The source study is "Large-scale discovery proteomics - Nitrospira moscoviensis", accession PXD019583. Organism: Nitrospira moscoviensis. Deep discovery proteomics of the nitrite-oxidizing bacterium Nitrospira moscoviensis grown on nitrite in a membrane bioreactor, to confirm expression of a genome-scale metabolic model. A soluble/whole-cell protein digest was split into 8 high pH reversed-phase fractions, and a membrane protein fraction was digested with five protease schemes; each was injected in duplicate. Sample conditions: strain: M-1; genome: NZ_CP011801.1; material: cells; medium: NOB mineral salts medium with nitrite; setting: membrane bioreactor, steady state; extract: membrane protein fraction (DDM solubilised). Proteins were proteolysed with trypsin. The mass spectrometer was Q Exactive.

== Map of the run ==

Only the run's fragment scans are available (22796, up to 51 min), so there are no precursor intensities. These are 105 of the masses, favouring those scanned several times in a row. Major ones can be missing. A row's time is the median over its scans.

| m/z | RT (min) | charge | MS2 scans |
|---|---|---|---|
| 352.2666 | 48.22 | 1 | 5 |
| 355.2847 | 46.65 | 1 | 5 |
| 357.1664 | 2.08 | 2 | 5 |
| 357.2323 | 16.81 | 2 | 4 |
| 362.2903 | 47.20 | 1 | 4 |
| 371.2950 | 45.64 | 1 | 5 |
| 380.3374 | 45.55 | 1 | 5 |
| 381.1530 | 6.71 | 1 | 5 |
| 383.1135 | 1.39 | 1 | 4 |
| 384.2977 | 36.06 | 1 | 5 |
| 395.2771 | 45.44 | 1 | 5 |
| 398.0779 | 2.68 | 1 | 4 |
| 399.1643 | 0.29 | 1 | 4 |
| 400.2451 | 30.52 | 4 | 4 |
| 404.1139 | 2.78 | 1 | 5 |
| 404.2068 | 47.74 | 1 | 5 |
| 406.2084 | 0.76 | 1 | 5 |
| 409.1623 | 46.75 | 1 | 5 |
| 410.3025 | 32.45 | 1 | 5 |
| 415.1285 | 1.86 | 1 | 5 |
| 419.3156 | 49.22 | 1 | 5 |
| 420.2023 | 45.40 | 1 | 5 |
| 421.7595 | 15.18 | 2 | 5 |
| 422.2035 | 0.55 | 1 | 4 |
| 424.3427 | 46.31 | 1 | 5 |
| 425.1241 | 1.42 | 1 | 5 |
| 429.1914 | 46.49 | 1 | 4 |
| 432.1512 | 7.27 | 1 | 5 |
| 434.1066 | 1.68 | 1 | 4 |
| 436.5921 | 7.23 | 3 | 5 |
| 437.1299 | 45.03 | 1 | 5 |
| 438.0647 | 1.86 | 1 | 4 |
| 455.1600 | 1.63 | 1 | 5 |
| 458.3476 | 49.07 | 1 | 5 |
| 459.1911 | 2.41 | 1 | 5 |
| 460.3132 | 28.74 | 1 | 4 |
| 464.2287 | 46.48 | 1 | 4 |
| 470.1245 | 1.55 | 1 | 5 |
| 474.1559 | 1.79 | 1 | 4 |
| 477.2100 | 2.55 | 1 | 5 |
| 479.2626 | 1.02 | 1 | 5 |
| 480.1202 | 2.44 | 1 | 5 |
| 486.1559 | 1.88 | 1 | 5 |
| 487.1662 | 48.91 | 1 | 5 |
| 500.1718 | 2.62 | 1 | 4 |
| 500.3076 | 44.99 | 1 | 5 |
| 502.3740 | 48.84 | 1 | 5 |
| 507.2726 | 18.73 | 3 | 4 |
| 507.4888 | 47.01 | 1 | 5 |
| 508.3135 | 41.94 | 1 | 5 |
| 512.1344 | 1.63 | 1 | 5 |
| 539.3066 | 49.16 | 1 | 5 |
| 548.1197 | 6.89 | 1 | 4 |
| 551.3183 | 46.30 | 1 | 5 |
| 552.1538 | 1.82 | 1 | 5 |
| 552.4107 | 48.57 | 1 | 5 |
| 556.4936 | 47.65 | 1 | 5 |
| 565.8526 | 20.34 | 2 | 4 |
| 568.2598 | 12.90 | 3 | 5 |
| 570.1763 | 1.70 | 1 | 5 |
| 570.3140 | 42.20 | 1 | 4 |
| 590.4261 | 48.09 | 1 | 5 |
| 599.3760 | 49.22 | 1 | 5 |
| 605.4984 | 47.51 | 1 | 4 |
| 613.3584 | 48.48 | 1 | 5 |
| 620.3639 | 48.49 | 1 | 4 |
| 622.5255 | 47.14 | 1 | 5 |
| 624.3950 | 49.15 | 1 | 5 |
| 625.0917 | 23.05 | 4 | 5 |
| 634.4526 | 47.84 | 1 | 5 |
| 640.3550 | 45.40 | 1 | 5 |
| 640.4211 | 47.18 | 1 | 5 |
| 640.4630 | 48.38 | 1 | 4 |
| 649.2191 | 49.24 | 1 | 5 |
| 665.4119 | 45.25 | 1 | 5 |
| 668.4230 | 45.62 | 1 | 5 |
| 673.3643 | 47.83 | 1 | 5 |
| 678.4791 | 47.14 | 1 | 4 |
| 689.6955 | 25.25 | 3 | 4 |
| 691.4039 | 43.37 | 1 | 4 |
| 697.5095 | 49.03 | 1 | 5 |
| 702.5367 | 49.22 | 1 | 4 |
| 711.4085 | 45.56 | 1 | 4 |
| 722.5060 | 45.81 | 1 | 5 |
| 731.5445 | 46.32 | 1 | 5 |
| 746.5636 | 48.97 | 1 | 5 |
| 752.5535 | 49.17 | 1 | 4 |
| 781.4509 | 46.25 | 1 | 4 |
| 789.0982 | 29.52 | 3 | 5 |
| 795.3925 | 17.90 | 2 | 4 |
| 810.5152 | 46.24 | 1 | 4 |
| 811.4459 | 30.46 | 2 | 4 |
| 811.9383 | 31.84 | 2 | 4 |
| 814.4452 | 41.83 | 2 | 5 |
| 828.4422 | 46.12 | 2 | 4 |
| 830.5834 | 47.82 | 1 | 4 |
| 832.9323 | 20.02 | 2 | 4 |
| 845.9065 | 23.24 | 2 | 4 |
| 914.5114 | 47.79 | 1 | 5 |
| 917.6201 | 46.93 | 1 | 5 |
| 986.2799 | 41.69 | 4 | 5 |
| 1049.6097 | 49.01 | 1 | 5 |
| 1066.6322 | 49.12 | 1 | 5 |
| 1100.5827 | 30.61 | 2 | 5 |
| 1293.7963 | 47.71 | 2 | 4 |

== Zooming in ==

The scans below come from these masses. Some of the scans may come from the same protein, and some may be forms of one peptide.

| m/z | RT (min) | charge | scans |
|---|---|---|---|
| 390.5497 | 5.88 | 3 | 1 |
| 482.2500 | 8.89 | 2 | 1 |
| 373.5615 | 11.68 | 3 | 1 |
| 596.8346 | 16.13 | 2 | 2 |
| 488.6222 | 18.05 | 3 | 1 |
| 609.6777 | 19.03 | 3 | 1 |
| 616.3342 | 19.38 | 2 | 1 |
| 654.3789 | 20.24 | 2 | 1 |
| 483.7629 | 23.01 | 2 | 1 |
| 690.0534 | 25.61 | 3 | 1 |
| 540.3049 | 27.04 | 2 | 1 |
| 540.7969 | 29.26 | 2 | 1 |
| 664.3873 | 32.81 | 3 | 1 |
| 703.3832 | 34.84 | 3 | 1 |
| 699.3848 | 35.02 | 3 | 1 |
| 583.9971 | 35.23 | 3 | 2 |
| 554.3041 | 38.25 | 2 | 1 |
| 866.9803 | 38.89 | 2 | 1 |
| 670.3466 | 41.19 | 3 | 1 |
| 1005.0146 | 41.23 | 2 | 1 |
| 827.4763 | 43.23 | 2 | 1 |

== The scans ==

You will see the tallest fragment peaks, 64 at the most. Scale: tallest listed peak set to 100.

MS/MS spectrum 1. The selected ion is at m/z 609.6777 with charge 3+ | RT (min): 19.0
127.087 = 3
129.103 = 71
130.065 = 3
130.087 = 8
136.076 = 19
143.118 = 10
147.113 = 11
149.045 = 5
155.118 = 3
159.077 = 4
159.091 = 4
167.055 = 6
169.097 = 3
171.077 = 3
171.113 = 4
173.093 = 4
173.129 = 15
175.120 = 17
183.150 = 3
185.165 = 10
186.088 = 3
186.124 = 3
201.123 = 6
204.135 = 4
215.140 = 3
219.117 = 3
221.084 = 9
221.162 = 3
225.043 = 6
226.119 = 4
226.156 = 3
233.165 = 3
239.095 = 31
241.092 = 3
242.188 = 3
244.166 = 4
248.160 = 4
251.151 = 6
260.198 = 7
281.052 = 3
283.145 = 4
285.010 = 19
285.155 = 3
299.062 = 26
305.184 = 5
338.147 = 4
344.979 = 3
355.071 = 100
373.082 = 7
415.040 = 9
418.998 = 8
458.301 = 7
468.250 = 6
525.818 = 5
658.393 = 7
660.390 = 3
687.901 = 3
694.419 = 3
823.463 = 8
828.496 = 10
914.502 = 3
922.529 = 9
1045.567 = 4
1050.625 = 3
Top candidate: not identified

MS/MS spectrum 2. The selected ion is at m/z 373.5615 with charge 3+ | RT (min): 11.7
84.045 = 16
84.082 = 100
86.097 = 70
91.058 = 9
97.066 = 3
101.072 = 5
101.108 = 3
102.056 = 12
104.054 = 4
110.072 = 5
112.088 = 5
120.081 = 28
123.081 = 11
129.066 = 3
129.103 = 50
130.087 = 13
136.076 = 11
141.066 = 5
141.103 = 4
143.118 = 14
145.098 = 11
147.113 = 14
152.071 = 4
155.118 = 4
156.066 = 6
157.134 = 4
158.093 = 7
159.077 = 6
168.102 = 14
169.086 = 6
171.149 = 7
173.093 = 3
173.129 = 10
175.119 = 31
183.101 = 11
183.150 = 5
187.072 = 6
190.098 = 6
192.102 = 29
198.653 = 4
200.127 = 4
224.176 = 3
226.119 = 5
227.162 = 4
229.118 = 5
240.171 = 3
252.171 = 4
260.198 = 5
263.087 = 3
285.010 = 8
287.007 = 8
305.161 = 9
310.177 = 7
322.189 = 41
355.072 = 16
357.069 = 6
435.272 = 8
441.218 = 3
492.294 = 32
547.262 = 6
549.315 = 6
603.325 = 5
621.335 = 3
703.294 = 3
Top candidate: KKLAGEGLFR
Estimated probability: 99%
Alternative assignments: nothing close
Source protein: Small ribosomal subunit protein bS21 (rpsU, A0A0K2GJ41)
Labelled peaks: 175.119 is y1, 322.189 is y2, 435.272 is y3, 492.294 is y4, 621.335 is y5, 129.103 is b2 2+, 158.093 is y1-NH3, 305.161 is y2-NH3, 603.325 is y5-H2O, 240.171 is b2-NH3, 101.108 is a1, 84.045 is imm E-H2O, 84.082 is imm K-NH3, 86.097 is imm L/I, 102.056 is imm E, 112.088 is imm R-NH3, 120.081 is imm F

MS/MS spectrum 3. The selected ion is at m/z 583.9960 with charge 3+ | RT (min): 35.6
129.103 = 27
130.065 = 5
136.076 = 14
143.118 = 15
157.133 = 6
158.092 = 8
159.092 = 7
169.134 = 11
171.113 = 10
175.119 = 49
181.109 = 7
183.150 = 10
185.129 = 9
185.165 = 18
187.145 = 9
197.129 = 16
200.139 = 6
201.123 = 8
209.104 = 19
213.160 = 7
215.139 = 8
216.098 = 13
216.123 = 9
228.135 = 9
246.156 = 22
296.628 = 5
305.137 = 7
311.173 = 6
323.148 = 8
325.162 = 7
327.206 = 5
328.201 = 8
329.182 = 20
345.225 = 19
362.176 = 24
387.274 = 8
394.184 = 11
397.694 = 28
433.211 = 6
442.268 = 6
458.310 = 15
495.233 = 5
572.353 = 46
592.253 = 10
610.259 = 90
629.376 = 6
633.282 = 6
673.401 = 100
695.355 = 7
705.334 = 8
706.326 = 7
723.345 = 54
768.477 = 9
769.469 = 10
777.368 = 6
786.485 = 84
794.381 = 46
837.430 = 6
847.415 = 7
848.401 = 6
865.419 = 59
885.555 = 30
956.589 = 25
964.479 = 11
Top candidate: HANATDLAAVLTNLVAR
Estimated probability: 99%
Alternative assignments: nothing close
Source protein: Putative general secretion pathway protein D (NITMOv2_4575, A0A0K2GJ26)
Labelled peaks: 175.119 is y1, 246.156 is y2, 345.225 is y3, 458.310 is y4, 572.353 is y5, 673.401 is y6, 786.485 is y7, 885.555 is y8, 956.589 is y9, 209.104 is b2, 323.148 is b3, 394.184 is b4, 495.233 is b5, 610.259 is b6, 723.345 is b7, 362.176 is b7 2+, 794.381 is b8, 397.694 is b8 2+, 865.419 is b9, 433.211 is b9 2+, 964.479 is b10, 158.092 is y1-NH3, 328.201 is y3-NH3, 768.477 is y7-H2O, 305.137 is b3-H2O, 592.253 is b6-H2O, 296.628 is b6-H2O 2+, 705.334 is b7-H2O, 847.415 is b9-H2O, 181.109 is a2, 143.118 is internal-AV-CO, 157.133 is internal-LA-CO, 171.113 is internal-AV, 185.129 is internal-LA, 185.165 is internal-VL-CO, 187.145 is internal-LT-CO, 197.129 is internal-LT-H2O, 200.139 is internal-NL-CO, 213.160 is internal-VL, 215.139 is internal-LT, 216.098 is internal-TN, 228.135 is internal-NL, 311.173 is internal-LTN-H2O, 327.206 is internal-NLV, 329.182 is internal-LTN, 442.268 is internal-LTNL

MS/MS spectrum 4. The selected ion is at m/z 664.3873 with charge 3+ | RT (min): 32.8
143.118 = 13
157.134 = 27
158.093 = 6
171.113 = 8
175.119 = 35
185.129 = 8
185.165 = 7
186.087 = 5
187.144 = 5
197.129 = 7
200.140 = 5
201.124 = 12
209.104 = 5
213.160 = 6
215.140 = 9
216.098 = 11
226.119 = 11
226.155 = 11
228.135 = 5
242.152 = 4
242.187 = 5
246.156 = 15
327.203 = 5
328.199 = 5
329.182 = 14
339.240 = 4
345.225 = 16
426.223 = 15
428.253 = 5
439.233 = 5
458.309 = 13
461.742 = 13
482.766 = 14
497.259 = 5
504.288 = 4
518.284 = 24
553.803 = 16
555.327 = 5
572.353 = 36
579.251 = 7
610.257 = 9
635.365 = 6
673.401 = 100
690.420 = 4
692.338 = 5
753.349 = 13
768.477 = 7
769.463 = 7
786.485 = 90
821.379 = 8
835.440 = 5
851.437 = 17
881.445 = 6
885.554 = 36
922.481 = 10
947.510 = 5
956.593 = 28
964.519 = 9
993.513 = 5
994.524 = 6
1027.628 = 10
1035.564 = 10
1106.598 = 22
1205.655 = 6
Relative to scan 3, the neutral mass is about 241.17 Da heavier. The peaks in common include scan 3's y2, y3, y4, y5, y6, y7, y8 and y9. Shifted by that mass, divided by the ion's charge: that scan's b4 to 635.365 (b6 here), b6 to 851.437 (b8 here), b7 to 964.519 (b9 here), b7 2+ to 482.766 (b9 2+ here), b8 to 1035.564 (b10 here).
Top candidate: LKHANATDLAAVLTNLVAR
Estimated probability: 99%
Alternative assignments: nothing close
Source protein: Putative general secretion pathway protein D (NITMOv2_4575, A0A0K2GJ26)
Labelled peaks: 175.119 is y1, 246.156 is y2, 345.225 is y3, 458.309 is y4, 572.353 is y5, 673.401 is y6, 786.485 is y7, 885.554 is y8, 956.593 is y9, 1027.628 is y10, 242.187 is b2, 635.365 is b6, 851.437 is b8, 426.223 is b8 2+, 964.519 is b9, 482.766 is b9 2+, 1035.564 is b10, 518.284 is b10 2+, 1106.598 is b11, 553.803 is b11 2+, 1205.655 is b12, 158.093 is y1-NH3, 328.199 is y3-NH3, 555.327 is y5-NH3, 768.477 is y7-H2O, 769.463 is y7-NH3, 143.118 is internal-AV-CO, 157.134 is internal-LA-CO, 171.113 is internal-AV, 185.129 is internal-LA, 185.165 is internal-VL-CO, 186.087 is internal-AN, 187.144 is internal-LT-CO, 197.129 is internal-LT-H2O, 200.140 is internal-NL-CO, 209.104 is internal-HA, 213.160 is internal-VL, 215.140 is internal-LT, 216.098 is internal-TN, 228.135 is internal-NL, 242.152 is internal-AAV, 327.203 is internal-NLV, 329.182 is internal-LTN, 428.253 is internal-VLTN

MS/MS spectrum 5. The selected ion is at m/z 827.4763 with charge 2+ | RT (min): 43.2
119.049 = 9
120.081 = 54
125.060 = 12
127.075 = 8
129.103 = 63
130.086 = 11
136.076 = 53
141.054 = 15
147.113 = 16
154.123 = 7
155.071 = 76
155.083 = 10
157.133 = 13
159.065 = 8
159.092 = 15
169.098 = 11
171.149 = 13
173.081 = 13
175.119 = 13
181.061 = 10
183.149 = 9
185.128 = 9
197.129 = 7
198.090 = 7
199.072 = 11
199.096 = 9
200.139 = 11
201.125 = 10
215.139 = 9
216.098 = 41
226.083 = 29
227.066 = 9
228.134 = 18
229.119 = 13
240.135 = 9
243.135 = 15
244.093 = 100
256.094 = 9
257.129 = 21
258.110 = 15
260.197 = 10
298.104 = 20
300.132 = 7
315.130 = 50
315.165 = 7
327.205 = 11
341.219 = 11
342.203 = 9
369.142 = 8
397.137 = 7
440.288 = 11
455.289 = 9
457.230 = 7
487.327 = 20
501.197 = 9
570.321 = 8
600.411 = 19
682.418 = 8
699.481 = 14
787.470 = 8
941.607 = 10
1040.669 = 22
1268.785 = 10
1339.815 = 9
Top candidate: NEAADIVELVLNLLK
Estimated probability: 99%
Alternative assignments: nothing close
Source protein: Integration host factor subunit alpha (ihfA, A0A0K2GJN3)
Labelled peaks: 147.113 is y1, 260.197 is y2, 487.327 is y4, 600.411 is y5, 699.481 is y6, 941.607 is y8, 1040.669 is y9, 1268.785 is y11, 1339.815 is y12, 244.093 is b2, 315.130 is b3, 501.197 is b5, 129.103 is y1-H2O, 130.086 is y1-NH3, 226.083 is b2-H2O, 227.066 is b2-NH3, 298.104 is b3-NH3, 369.142 is b4-NH3, 216.098 is a2, 258.110 is internal-AAD, 327.205 is internal-VLN, 341.219 is internal-LNL, 342.203 is internal-IVE, 440.288 is internal-LVLN, 455.289 is internal-IVEL, 457.230 is internal-DIVE

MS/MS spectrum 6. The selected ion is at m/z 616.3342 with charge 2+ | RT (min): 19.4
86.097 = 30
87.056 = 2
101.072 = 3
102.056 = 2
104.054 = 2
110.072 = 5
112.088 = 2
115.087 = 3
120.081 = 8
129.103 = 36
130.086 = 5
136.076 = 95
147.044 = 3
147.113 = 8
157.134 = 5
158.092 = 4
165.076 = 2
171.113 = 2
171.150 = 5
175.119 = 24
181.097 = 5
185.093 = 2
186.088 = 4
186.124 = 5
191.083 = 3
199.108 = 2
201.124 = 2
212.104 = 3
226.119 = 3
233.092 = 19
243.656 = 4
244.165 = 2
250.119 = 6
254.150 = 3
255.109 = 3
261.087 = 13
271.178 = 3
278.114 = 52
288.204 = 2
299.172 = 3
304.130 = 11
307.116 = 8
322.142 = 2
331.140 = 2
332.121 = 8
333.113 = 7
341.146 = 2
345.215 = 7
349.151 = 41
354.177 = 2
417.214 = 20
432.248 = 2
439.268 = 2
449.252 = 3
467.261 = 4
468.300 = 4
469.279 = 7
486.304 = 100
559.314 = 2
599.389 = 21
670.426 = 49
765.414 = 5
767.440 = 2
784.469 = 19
Top candidate: [-17.0265]-QGGKISVFSPTK
Estimated probability: 90%
Alternative assignments: nothing close
Source protein: Putative general secretion pathway protein D (NITMOv2_4575, A0A0K2GJ26)
Labelled peaks: 147.113 is y1, 345.215 is y3, 432.248 is y4, 765.414 is y7, 354.177 is b4, 467.261 is b5, 129.103 is y1-H2O, 130.086 is y1-NH3, 449.252 is b5-H2O, 439.268 is a5, 86.097 is imm L/I, 101.072 is imm Q, 120.081 is imm F

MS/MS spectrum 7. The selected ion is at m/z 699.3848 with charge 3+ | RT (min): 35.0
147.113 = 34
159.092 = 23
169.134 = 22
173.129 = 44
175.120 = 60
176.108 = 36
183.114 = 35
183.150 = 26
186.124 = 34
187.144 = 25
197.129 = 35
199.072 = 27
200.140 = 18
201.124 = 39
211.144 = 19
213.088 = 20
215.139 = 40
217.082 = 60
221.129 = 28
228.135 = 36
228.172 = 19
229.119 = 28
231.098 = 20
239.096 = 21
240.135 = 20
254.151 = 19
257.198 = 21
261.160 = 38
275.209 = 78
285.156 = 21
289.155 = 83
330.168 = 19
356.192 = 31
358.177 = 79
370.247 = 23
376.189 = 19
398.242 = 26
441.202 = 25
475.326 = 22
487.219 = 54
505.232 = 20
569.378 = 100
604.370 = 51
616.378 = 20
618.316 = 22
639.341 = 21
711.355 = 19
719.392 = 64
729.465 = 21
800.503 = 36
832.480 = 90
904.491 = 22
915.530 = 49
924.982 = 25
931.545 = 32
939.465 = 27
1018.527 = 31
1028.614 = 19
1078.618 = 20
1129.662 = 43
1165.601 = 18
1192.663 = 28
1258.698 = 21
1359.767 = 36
Top candidate: [+27.9949]-FISELTGKNFVLDETVKK
Estimated probability: 85%
Alternative assignments: none of these 15%
Source protein: Putative general secretion pathway protein D (NITMOv2_4575, A0A0K2GJ26)
Labelled peaks: 147.113 is y1, 275.209 is y2, 475.326 is y4, 604.370 is y5, 719.392 is y6, 832.480 is y7, 931.545 is y8, 1078.618 is y9, 1192.663 is y10, 289.155 is b2, 376.189 is b3, 505.232 is b4, 618.316 is b5, 904.491 is b8, 1018.527 is b9, 1165.601 is b10, 257.198 is y2-H2O, 1359.767 is y12-H2O, 358.177 is b3-H2O, 487.219 is b4-H2O, 261.160 is a2, 330.168 is internal-ISE

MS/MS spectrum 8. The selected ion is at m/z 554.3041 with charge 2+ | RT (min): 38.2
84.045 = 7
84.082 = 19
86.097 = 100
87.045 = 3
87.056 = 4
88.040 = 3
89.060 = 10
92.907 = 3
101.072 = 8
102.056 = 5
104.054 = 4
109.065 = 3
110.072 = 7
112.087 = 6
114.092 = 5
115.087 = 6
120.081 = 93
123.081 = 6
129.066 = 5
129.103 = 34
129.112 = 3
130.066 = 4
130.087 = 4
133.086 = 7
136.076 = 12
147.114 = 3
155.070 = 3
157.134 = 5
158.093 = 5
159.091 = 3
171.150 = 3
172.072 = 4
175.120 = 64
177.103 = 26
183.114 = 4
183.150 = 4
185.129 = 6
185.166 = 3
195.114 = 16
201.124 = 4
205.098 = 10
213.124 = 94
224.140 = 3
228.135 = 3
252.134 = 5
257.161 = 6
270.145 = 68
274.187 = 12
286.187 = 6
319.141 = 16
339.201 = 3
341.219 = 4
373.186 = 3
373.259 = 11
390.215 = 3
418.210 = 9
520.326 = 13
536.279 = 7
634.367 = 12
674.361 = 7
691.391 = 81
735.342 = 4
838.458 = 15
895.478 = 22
Top candidate: [+27.9949]-IAGFGNFVVR
Estimated probability: 85%
Alternative assignments: none of these 15%
Source protein: Integration host factor subunit alpha (ihfA, A0A0K2GJN3)
Labelled peaks: 175.120 is y1, 274.187 is y2, 373.259 is y3, 520.326 is y4, 634.367 is y5, 691.391 is y6, 838.458 is y7, 895.478 is y8, 213.124 is b2, 270.145 is b3, 735.342 is b7, 158.093 is y1-NH3, 257.161 is y2-NH3, 674.361 is y6-NH3, 195.114 is b2-H2O, 252.134 is b3-H2O, 114.092 is a1, 185.129 is a2, 101.072 is internal-AG-CO, 129.066 is internal-AG, 172.072 is internal-GN, 177.103 is internal-GF-CO, 205.098 is internal-GF, 319.141 is internal-FGN, 418.210 is internal-GNFV, 86.097 is imm L/I, 87.056 is imm N, 112.087 is imm R-NH3, 120.081 is imm F

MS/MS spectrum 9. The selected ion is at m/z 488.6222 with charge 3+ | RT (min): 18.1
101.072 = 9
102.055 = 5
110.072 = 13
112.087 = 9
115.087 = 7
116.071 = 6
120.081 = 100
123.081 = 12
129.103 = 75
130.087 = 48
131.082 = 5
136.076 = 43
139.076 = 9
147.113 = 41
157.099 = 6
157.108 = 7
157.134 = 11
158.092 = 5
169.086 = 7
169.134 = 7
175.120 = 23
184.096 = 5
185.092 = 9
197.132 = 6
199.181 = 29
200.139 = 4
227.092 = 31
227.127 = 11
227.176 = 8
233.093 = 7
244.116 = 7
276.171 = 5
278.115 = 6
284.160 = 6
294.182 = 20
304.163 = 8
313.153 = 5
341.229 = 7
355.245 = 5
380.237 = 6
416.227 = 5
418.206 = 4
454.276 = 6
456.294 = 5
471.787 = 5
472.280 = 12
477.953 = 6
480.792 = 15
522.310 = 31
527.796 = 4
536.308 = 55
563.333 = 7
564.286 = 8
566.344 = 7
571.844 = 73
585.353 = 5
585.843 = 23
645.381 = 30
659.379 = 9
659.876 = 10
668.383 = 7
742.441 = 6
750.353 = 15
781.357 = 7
Top candidate: RVVTFRPSQVFK
Estimated probability: 99%
Alternative assignments: nothing close
Source protein: Integration host factor subunit alpha (ihfA, A0A0K2GJN3)
Labelled peaks: 147.113 is y1, 294.182 is y2, 197.132 is y3 2+, 355.245 is b3, 456.294 is b4, 380.237 is b6 2+, 472.280 is b8 2+, 536.308 is b9 2+, 585.843 is b10 2+, 659.379 is b11 2+, 129.103 is y1-H2O, 130.087 is y1-NH3, 276.171 is y2-H2O, 645.381 is y11-H2O 2+, 585.353 is b5-H2O, 742.441 is b6-NH3, 527.796 is b9-NH3 2+, 313.153 is internal-PSQ, 101.072 is imm Q, 112.087 is imm R-NH3, 120.081 is imm F, 659.876 is b11 2+ isotope

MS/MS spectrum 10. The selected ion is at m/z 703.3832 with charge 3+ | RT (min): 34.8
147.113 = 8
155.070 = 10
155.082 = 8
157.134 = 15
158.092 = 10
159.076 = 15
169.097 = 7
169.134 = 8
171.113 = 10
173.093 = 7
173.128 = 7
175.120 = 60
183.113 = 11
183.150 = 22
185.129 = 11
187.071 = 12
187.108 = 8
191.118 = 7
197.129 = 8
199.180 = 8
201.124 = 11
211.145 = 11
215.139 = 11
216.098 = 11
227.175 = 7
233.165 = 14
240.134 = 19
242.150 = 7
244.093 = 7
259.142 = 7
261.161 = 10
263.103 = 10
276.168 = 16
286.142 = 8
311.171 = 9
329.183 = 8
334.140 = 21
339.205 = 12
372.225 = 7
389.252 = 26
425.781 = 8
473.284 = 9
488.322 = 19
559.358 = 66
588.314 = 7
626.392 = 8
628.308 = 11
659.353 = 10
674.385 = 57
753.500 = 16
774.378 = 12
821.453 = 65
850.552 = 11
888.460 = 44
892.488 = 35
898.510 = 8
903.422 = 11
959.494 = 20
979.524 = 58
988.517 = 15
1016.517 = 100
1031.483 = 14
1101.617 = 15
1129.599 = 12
Top candidate: FLVRGEADAGLSAFDAVLTR
Estimated probability: 90%
Alternative assignments: nothing close
Source protein: RCK C-terminal domain-containing protein (NITMOv2_2059, A0A0K2GBZ5)
Labelled peaks: 175.120 is y1, 276.168 is y2, 389.252 is y3, 488.322 is y4, 559.358 is y5, 674.385 is y6, 821.453 is y7, 892.488 is y8, 979.524 is y9, 261.161 is b2, 888.460 is b8, 959.494 is b9, 1016.517 is b10, 1129.599 is b11, 158.092 is y1-NH3, 259.142 is y2-NH3, 372.225 is y3-NH3, 329.183 is y6-NH3 2+, 233.165 is a2, 159.076 is internal-SA, 171.113 is internal-GL, 173.128 is internal-LS-CO, 183.113 is internal-LS-H2O, 187.071 is internal-GE, 197.129 is internal-LT-H2O, 201.124 is internal-LS, 215.139 is internal-LT, 242.150 is internal-AGL, 244.093 is internal-DAG, 263.103 is internal-FD, 286.142 is internal-DAV, 334.140 is internal-AFD

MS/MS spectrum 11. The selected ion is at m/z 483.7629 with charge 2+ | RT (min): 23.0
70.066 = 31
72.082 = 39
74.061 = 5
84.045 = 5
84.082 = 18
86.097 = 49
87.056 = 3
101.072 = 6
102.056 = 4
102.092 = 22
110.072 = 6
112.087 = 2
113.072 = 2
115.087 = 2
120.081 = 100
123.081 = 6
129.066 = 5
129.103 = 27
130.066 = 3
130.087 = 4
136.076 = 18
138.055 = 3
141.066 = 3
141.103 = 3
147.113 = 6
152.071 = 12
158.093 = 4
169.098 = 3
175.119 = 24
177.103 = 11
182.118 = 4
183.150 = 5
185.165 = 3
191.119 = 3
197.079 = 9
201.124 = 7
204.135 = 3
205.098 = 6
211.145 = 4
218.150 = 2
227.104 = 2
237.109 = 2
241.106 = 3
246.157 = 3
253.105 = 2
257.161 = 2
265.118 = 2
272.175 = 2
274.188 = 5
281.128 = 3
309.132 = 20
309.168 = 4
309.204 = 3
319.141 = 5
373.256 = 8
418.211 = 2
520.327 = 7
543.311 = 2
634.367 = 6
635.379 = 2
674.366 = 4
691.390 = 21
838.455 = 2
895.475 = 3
Compared with scan 8, this peptide measures about 141.08 Da lighter. The peaks in common include scan 8's y1, y2, y3, y4, y5, y6, y7 and y8. Shifted by that mass: scan 8's b3 to 129.066 (b2 here).
Top candidate: AGFGNFVVR
Estimated probability: 99%
Alternative assignments: nothing close
Source protein: Integration host factor subunit alpha (ihfA, A0A0K2GJN3)
Labelled peaks: 175.119 is y1, 274.188 is y2, 373.256 is y3, 520.327 is y4, 634.367 is y5, 691.390 is y6, 838.455 is y7, 895.475 is y8, 129.066 is b2, 158.093 is y1-NH3, 257.161 is y2-NH3, 674.366 is y6-NH3, 101.072 is a2, 177.103 is internal-GF-CO, 205.098 is internal-GF, 319.141 is internal-FGN, 418.211 is internal-GNFV, 72.082 is imm V, 87.056 is imm N, 112.087 is imm R-NH3, 120.081 is imm F

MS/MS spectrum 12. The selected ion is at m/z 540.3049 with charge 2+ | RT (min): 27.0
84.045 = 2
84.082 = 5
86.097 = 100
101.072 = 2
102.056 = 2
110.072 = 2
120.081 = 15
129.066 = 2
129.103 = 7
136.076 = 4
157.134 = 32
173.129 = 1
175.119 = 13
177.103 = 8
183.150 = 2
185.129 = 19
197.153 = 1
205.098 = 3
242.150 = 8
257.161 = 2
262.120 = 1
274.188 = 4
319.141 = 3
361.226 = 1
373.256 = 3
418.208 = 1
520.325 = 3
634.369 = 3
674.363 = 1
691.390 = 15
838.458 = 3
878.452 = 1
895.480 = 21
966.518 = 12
Compared with scan 8, this peptide measures about 28.00 Da lighter. The peaks in common include that scan's y1, y2, y3, y4, y5, y6, y7 and y8. Moved by the same mass: scan 8's b2 to 185.129, b3 to 242.150.
Top candidate: IAGFGNFVVR
Estimated probability: 99%
Alternative assignments: nothing close
Source protein: Integration host factor subunit alpha (ihfA, A0A0K2GJN3)
Labelled peaks: 175.119 is y1, 274.188 is y2, 373.256 is y3, 520.325 is y4, 634.369 is y5, 691.390 is y6, 838.458 is y7, 895.480 is y8, 966.518 is y9, 185.129 is b2, 242.150 is b3, 257.161 is y2-NH3, 674.363 is y6-NH3, 878.452 is y8-NH3, 157.134 is a2, 101.072 is internal-AG-CO, 129.066 is internal-AG, 177.103 is internal-GF-CO, 205.098 is internal-GF, 262.120 is internal-NF, 319.141 is internal-FGN, 418.208 is internal-GNFV, 86.097 is imm L/I, 120.081 is imm F

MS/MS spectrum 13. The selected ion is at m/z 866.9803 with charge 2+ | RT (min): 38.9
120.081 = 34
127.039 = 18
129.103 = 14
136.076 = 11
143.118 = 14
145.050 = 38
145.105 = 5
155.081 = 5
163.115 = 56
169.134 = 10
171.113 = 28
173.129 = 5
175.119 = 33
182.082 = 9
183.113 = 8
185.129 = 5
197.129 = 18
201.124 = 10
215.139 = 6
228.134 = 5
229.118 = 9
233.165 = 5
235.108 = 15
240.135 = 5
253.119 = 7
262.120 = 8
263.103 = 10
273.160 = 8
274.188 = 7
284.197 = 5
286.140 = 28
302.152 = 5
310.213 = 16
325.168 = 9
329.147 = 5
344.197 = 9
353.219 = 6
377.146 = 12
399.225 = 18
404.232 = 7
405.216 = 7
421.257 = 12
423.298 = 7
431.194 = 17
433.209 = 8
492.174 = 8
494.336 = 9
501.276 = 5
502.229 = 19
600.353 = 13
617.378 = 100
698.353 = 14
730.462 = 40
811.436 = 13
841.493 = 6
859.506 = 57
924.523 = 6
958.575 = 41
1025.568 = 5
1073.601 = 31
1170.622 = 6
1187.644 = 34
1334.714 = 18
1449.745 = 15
Top candidate: IGLDFNDVEIPVFVR
Estimated probability: 90%
Alternative assignments: nothing close
Source protein: Putative general secretion pathway protein D (NITMOv2_4575, A0A0K2GJ26)
Labelled peaks: 175.119 is y1, 274.188 is y2, 421.257 is y3, 617.378 is y5, 730.462 is y6, 859.506 is y7, 958.575 is y8, 1073.601 is y9, 1187.644 is y10, 1334.714 is y11, 1449.745 is y12, 171.113 is b2, 284.197 is b3, 399.225 is b4, 404.232 is y3-NH3, 600.353 is y5-NH3, 841.493 is y7-H2O, 1170.622 is y10-NH3, 143.118 is a2, 169.134 is internal-PV-CO, 197.129 is internal-PV, 201.124 is internal-LD-CO, 229.118 is internal-LD, 235.108 is internal-DF-CO, 262.120 is internal-FN, 263.103 is internal-DF, 286.140 is internal-GLD, 310.213 is internal-IPV, 329.147 is internal-NDV, 344.197 is internal-PVF, 377.146 is internal-DFN, 433.209 is internal-GLDF, 492.174 is internal-DFND, 120.081 is imm F

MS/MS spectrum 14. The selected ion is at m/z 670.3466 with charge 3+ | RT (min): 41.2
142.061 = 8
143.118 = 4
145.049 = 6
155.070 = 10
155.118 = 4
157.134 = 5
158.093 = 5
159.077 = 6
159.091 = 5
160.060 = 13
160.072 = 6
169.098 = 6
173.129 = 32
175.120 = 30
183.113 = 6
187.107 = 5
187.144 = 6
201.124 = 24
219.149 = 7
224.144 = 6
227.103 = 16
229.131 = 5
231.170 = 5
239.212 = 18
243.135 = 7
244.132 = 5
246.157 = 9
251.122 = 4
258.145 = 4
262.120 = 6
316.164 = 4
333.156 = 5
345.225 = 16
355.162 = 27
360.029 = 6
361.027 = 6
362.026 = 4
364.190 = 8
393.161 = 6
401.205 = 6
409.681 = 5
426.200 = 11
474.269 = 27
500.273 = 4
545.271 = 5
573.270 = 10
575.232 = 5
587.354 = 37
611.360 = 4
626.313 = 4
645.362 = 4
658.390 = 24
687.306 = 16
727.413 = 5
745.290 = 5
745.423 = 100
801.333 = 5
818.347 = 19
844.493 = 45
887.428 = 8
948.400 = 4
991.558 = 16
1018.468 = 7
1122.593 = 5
Top candidate: VTPEQAFNMFVSALEVAR
Estimated probability: 99%
Alternative assignments: nothing close
Source protein: Putative general secretion pathway protein D (NITMOv2_4575, A0A0K2GJ26)
Labelled peaks: 175.120 is y1, 246.157 is y2, 345.225 is y3, 474.269 is y4, 587.354 is y5, 658.390 is y6, 745.423 is y7, 844.493 is y8, 991.558 is y9, 1122.593 is y10, 201.124 is b2, 626.313 is b6, 887.428 is b8, 1018.468 is b9, 158.093 is y1-NH3, 229.131 is y2-NH3, 727.413 is y7-H2O, 183.113 is b2-H2O, 173.129 is a2, 159.077 is internal-SA, 169.098 is internal-VS-H2O, 187.107 is internal-VS, 227.103 is internal-PE, 243.135 is internal-LE, 258.145 is internal-VSA, 262.120 is internal-FN, 333.156 is internal-AFN, 355.162 is internal-PEQ, 393.161 is internal-FNM, 401.205 is internal-SALE, 426.200 is internal-PEQA, 573.270 is internal-PEQAF

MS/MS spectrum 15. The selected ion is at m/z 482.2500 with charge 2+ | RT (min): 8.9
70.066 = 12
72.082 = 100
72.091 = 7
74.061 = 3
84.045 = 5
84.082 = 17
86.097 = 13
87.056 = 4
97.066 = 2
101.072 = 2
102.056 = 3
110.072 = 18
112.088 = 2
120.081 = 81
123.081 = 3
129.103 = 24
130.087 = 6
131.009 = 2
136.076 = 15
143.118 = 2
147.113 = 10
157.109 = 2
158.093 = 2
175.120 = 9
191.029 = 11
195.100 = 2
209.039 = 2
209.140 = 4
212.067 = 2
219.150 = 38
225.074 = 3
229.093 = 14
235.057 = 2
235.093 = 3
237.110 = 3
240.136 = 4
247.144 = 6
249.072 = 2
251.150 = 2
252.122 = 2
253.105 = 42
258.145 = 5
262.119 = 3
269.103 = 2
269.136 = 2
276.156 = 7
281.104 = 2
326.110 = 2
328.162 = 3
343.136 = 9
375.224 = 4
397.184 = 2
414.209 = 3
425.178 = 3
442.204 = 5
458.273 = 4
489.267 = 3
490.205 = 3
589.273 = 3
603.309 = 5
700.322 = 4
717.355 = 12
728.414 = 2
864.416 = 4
Top candidate: VFNNNVEK
Estimated probability: 99%
Alternative assignments: nothing close
Source protein: Small ribosomal subunit protein bS21 (rpsU, A0A0K2GJ41)
Labelled peaks: 147.113 is y1, 276.156 is y2, 375.224 is y3, 489.267 is y4, 603.309 is y5, 717.355 is y6, 864.416 is y7, 247.144 is b2, 589.273 is b5, 129.103 is y1-H2O, 130.087 is y1-NH3, 258.145 is y2-H2O, 700.322 is y6-NH3, 219.150 is a2, 229.093 is internal-NN, 262.119 is internal-FN, 328.162 is internal-NNV, 343.136 is internal-NNN, 442.204 is internal-NNNV, 490.205 is internal-FNNN, 72.082 is imm V, 84.045 is imm E-H2O, 84.082 is imm K-NH3, 87.056 is imm N, 102.056 is imm E, 120.081 is imm F

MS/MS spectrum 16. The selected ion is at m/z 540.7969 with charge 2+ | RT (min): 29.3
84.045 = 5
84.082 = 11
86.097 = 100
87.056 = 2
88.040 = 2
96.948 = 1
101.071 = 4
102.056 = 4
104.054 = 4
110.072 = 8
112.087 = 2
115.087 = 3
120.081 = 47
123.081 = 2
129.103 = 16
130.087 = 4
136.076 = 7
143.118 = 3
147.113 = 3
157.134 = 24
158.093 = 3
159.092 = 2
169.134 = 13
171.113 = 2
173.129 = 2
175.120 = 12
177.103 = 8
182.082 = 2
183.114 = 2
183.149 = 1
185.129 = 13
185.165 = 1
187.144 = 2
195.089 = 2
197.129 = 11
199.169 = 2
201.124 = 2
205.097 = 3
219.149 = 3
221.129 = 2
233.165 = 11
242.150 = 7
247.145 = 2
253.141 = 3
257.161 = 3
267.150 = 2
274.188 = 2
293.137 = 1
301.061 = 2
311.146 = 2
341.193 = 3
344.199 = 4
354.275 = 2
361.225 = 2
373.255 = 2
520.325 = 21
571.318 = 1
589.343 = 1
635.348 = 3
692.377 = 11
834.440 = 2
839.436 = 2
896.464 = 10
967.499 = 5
Relative to scan 12, the neutral mass is about 0.98 Da heavier. Recurring here: that scan's b2, b3, y1, y2, y3 and y4. Moved by the same mass: that scan's y5 to 635.348, y6 to 692.377, y7 to 839.436, y8 to 896.464, y9 to 967.499.
Top candidate: IAGFGN[+0.9840]FVVR
Estimated probability: 99%
Alternative assignments: nothing close
Source protein: Integration host factor subunit alpha (ihfA, A0A0K2GJN3)
Labelled peaks: 175.120 is y1, 274.188 is y2, 373.255 is y3, 520.325 is y4, 635.348 is y5, 692.377 is y6, 839.436 is y7, 896.464 is y8, 967.499 is y9, 185.129 is b2, 242.150 is b3, 158.093 is y1-NH3, 257.161 is y2-NH3, 157.134 is a2, 177.103 is internal-GF-CO, 205.097 is internal-GF, 219.149 is internal-FV-CO, 247.145 is internal-FV, 86.097 is imm L/I, 112.087 is imm R-NH3, 120.081 is imm F

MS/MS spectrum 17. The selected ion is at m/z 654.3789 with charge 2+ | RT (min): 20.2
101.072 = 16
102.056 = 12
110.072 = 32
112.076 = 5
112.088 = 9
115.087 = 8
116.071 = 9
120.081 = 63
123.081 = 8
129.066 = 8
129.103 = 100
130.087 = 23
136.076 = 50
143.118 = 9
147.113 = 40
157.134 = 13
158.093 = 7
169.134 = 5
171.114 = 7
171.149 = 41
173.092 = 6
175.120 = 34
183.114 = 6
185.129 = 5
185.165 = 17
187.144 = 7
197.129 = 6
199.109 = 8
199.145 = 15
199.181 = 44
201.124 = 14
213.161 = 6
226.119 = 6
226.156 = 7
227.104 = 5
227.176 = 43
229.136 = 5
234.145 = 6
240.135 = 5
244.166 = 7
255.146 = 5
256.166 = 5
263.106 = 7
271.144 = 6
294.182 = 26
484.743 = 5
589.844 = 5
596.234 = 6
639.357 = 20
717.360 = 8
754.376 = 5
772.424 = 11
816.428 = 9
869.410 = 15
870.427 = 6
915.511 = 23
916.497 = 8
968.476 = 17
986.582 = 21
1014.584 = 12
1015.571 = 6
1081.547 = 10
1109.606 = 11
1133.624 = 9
Relative to scan 9, this peptide measures about 156.10 Da lighter. Recurring here: that scan's y1 and y2. Shifted by that mass: scan 9's b3 to 199.145 (b2 here).
Top candidate: VVTFRPSQVFK
Estimated probability: 90%
Alternative assignments: nothing close
Source protein: Integration host factor subunit alpha (ihfA, A0A0K2GJN3)
Labelled peaks: 147.113 is y1, 294.182 is y2, 1109.606 is y9, 199.145 is b2, 915.511 is b8, 1014.584 is b9, 129.103 is y1-H2O, 130.087 is y1-NH3, 171.149 is a2, 986.582 is a9, 101.072 is imm Q, 112.088 is imm R-NH3, 120.081 is imm F

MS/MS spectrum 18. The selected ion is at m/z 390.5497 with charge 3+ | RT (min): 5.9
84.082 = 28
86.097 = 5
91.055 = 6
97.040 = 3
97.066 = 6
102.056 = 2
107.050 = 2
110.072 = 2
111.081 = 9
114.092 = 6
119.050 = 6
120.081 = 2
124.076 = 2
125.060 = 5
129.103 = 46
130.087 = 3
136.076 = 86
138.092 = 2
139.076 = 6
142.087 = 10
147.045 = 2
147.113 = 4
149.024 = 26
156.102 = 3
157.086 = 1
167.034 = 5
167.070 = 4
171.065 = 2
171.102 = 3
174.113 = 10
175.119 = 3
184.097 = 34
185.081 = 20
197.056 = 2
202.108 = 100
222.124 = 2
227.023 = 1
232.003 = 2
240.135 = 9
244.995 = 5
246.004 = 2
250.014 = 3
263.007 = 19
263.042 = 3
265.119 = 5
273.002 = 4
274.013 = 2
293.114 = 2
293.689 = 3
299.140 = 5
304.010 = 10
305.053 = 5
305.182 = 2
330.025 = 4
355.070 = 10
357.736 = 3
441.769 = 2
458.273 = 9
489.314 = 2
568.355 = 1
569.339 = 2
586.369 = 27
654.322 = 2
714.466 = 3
Top candidate: YYEKPSVRK
Estimated probability: 99%
Alternative assignments: nothing close
Source protein: Small ribosomal subunit protein bS21 (rpsU, A0A0K2GJ41)
Labelled peaks: 147.113 is y1, 489.314 is y4, 586.369 is y5, 293.689 is y5 2+, 714.466 is y6, 357.736 is y6 2+, 129.103 is y1-H2O, 130.087 is y1-NH3, 568.355 is y5-H2O, 569.339 is y5-NH3, 299.140 is a2, 84.082 is imm K-NH3, 102.056 is imm E, 136.076 is imm Y

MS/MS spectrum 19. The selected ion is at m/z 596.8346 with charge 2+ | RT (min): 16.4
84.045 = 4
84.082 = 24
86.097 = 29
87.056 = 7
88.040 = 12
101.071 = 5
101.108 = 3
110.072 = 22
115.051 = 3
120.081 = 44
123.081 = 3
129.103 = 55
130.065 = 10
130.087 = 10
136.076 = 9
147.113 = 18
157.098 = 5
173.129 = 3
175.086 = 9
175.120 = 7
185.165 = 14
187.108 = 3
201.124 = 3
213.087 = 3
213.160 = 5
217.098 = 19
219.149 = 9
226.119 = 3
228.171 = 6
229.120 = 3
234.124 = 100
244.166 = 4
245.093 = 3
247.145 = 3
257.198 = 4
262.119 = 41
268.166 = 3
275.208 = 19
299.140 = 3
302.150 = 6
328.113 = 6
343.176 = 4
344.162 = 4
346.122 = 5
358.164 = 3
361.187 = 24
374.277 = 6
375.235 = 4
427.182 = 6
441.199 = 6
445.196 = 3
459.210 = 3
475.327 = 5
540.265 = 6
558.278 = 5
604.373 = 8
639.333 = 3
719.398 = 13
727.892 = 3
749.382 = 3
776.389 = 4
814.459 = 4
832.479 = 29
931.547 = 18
Relative to scan 7, the neutral mass is about 903.48 Da lighter. The peaks in common include scan 7's y1, y2, y4, y5, y6, y7 and y8. Moved by the same mass: that scan's b10 to 262.119 (b2 here).
Top candidate: NFVLDETVKK
Estimated probability: 99%
Alternative assignments: nothing close
Source protein: Putative general secretion pathway protein D (NITMOv2_4575, A0A0K2GJ26)
Labelled peaks: 147.113 is y1, 275.208 is y2, 374.277 is y3, 475.327 is y4, 604.373 is y5, 719.398 is y6, 832.479 is y7, 931.547 is y8, 262.119 is b2, 361.187 is b3, 129.103 is y1-H2O, 130.087 is y1-NH3, 257.198 is y2-H2O, 245.093 is b2-NH3, 343.176 is b3-H2O, 344.162 is b3-NH3, 87.056 is a1, 234.124 is a2, 173.129 is internal-TV-CO, 185.165 is internal-VL-CO, 201.124 is internal-TV, 213.160 is internal-VL, 219.149 is internal-FV-CO, 228.171 is internal-VK, 229.120 is internal-LD, 247.145 is internal-FV, 358.164 is internal-LDE, 445.196 is internal-DETV, 459.210 is internal-LDET, 84.045 is imm E-H2O, 84.082 is imm K-NH3, 86.097 is imm L/I, 88.040 is imm D, 101.108 is imm K, 120.081 is imm F

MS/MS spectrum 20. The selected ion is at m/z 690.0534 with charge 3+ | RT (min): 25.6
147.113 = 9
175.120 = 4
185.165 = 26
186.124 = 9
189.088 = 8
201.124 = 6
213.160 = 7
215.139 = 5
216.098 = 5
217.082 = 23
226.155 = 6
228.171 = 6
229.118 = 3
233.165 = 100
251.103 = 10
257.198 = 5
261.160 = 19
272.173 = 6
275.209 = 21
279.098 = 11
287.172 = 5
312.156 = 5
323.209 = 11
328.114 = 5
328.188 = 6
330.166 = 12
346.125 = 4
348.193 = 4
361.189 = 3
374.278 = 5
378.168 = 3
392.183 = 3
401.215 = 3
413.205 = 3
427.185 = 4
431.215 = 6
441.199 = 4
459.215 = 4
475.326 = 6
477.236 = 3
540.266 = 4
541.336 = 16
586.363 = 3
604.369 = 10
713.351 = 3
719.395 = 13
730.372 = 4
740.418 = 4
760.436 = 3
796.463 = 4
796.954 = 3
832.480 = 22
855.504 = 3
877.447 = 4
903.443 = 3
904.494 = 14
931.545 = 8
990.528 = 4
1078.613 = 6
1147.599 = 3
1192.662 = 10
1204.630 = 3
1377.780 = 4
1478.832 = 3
Relative to scan 7, the neutral mass is about 27.99 Da lighter. Recurring here: scan 7's y2, y4, y5, y6, y7, y8, y9 and y10. Moved by the same mass: scan 7's b2 to 261.160, b3 to 348.193, b4 to 477.236, b9 to 990.528.
Top candidate: FISELTGKNFVLDETVKK
Estimated probability: 99%
Alternative assignments: nothing close
Source protein: Putative general secretion pathway protein D (NITMOv2_4575, A0A0K2GJ26)
Labelled peaks: 147.113 is y1, 275.209 is y2, 374.278 is y3, 475.326 is y4, 604.369 is y5, 719.395 is y6, 832.480 is y7, 931.545 is y8, 1078.613 is y9, 1192.662 is y10, 1377.780 is y12, 1478.832 is y13, 796.463 is y14 2+, 904.494 is y16 2+, 261.160 is b2, 348.193 is b3, 477.236 is b4, 990.528 is b9, 257.198 is y2-H2O, 586.363 is y5-H2O, 730.372 is b7-H2O, 233.165 is a2, 185.165 is internal-VL-CO, 186.124 is internal-GK, 189.088 is internal-SE-CO, 201.124 is internal-IS, 213.160 is internal-VL, 215.139 is internal-LT, 217.082 is internal-SE, 228.171 is internal-VK, 229.118 is internal-LD, 287.172 is internal-TGK, 312.156 is internal-ISE-H2O, 328.114 is internal-DET-H2O, 328.188 is internal-VLD, 330.166 is internal-ISE, 346.125 is internal-DET, 361.189 is internal-NFV, 401.215 is internal-TGKN, 431.215 is internal-SELT

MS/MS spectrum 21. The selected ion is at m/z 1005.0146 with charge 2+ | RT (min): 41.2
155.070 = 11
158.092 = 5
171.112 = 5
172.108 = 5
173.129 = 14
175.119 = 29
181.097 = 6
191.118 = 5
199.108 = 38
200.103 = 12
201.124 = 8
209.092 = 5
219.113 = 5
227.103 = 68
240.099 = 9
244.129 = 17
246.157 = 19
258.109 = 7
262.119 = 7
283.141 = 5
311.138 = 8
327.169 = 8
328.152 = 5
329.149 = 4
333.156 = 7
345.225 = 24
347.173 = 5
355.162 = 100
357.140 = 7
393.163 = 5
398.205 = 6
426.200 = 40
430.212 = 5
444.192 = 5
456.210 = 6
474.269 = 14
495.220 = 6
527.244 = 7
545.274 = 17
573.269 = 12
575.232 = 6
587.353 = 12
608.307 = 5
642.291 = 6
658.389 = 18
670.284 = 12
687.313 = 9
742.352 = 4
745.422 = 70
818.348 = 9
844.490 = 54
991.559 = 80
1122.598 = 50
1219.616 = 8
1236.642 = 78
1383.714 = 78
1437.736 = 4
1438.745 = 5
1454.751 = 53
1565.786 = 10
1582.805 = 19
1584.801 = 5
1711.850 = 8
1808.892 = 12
The same neutral mass as scan 14, in a different charge state and at about the same time. The peaks in common include that scan's y3, y4, y5, y6, y7, y8, y9 and y10.
Top candidate: VTPEQAFNMFVSALEVAR
Estimated probability: 99%
Alternative assignments: nothing close
Source protein: Putative general secretion pathway protein D (NITMOv2_4575, A0A0K2GJ26)
Labelled peaks: 175.119 is y1, 246.157 is y2, 345.225 is y3, 474.269 is y4, 587.353 is y5, 658.389 is y6, 745.422 is y7, 844.490 is y8, 991.559 is y9, 1122.598 is y10, 1236.642 is y11, 1383.714 is y12, 1454.751 is y13, 1582.805 is y14, 1711.850 is y15, 1808.892 is y16, 201.124 is b2, 158.092 is y1-NH3, 1219.616 is y11-NH3, 1565.786 is y14-NH3, 608.307 is b6-H2O, 173.129 is a2, 171.112 is internal-VA, 172.108 is internal-QA-CO, 181.097 is internal-TP-H2O, 191.118 is internal-AF-CO, 199.108 is internal-TP, 200.103 is internal-QA, 209.092 is internal-PE-H2O, 219.113 is internal-AF, 227.103 is internal-PE, 240.099 is internal-EQ-H2O, 258.109 is internal-EQ, 262.119 is internal-FN, 311.138 is internal-EQA-H2O, 328.152 is internal-TPE, 329.149 is internal-EQA, 333.156 is internal-AFN, 347.173 is internal-QAF, 355.162 is internal-PEQ, 393.163 is internal-FNM, 426.200 is internal-PEQA, 456.210 is internal-TPEQ, 573.269 is internal-PEQAF, 687.313 is internal-PEQAFN

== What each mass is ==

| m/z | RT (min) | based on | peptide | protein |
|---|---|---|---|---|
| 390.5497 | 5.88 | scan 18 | YYEKPSVRK | rpsU |
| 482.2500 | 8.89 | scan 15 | VFNNNVEK | rpsU |
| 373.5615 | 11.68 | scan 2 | KKLAGEGLFR | rpsU |
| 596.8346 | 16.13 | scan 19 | NFVLDETVKK | Putative general secretion pathway protein D (A0A0K2GJ26) |
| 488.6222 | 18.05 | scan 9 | RVVTFRPSQVFK | ihfA |
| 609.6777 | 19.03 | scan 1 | unknown | - |
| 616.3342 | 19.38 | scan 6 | [-17.0265]-QGGKISVFSPTK | Putative general secretion pathway protein D (A0A0K2GJ26) |
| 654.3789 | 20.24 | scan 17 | VVTFRPSQVFK | ihfA |
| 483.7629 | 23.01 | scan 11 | AGFGNFVVR | ihfA |
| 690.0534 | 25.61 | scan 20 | FISELTGKNFVLDETVKK | Putative general secretion pathway protein D (A0A0K2GJ26) |
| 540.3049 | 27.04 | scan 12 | IAGFGNFVVR | ihfA |
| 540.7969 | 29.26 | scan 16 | IAGFGN[+0.9840]FVVR | ihfA |
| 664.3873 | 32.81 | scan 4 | LKHANATDLAAVLTNLVAR | Putative general secretion pathway protein D (A0A0K2GJ26) |
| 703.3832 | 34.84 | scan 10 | FLVRGEADAGLSAFDAVLTR | RCK C-terminal domain-containing protein (A0A0K2GBZ5) |
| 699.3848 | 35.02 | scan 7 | [+27.9949]-FISELTGKNFVLDETVKK | Putative general secretion pathway protein D (A0A0K2GJ26) |
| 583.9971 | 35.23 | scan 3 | HANATDLAAVLTNLVAR | Putative general secretion pathway protein D (A0A0K2GJ26) |
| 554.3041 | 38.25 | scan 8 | [+27.9949]-IAGFGNFVVR | ihfA |
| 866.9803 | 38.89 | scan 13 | IGLDFNDVEIPVFVR | Putative general secretion pathway protein D (A0A0K2GJ26) |
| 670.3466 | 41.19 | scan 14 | VTPEQAFNMFVSALEVAR | Putative general secretion pathway protein D (A0A0K2GJ26) |
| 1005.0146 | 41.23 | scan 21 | VTPEQAFNMFVSALEVAR | Putative general secretion pathway protein D (A0A0K2GJ26) |
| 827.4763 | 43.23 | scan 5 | NEAADIVELVLNLLK | ihfA |

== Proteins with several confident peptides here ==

- Scans 2, 15 and 18: 3 peptides of Small ribosomal subunit protein bS21 (rpsU, A0A0K2GJ41). These scans cover residues 5-12, 19-28 and 35-43 of its 64 residues.
- Scans 3, 4, 6, 7, 13, 14, 19, 20 and 21: 7 peptides of Putative general secretion pathway protein D (NITMOv2_4575, A0A0K2GJ26). These scans cover residues 88-150 and 179-197 of its 567 residues.
- Scans 5, 8, 9, 11, 12, 16 and 17: 5 peptides of Integration host factor subunit alpha (ihfA, A0A0K2GJN3). These scans cover residues 19-33, 44-53 and 75-86 of its 91 residues.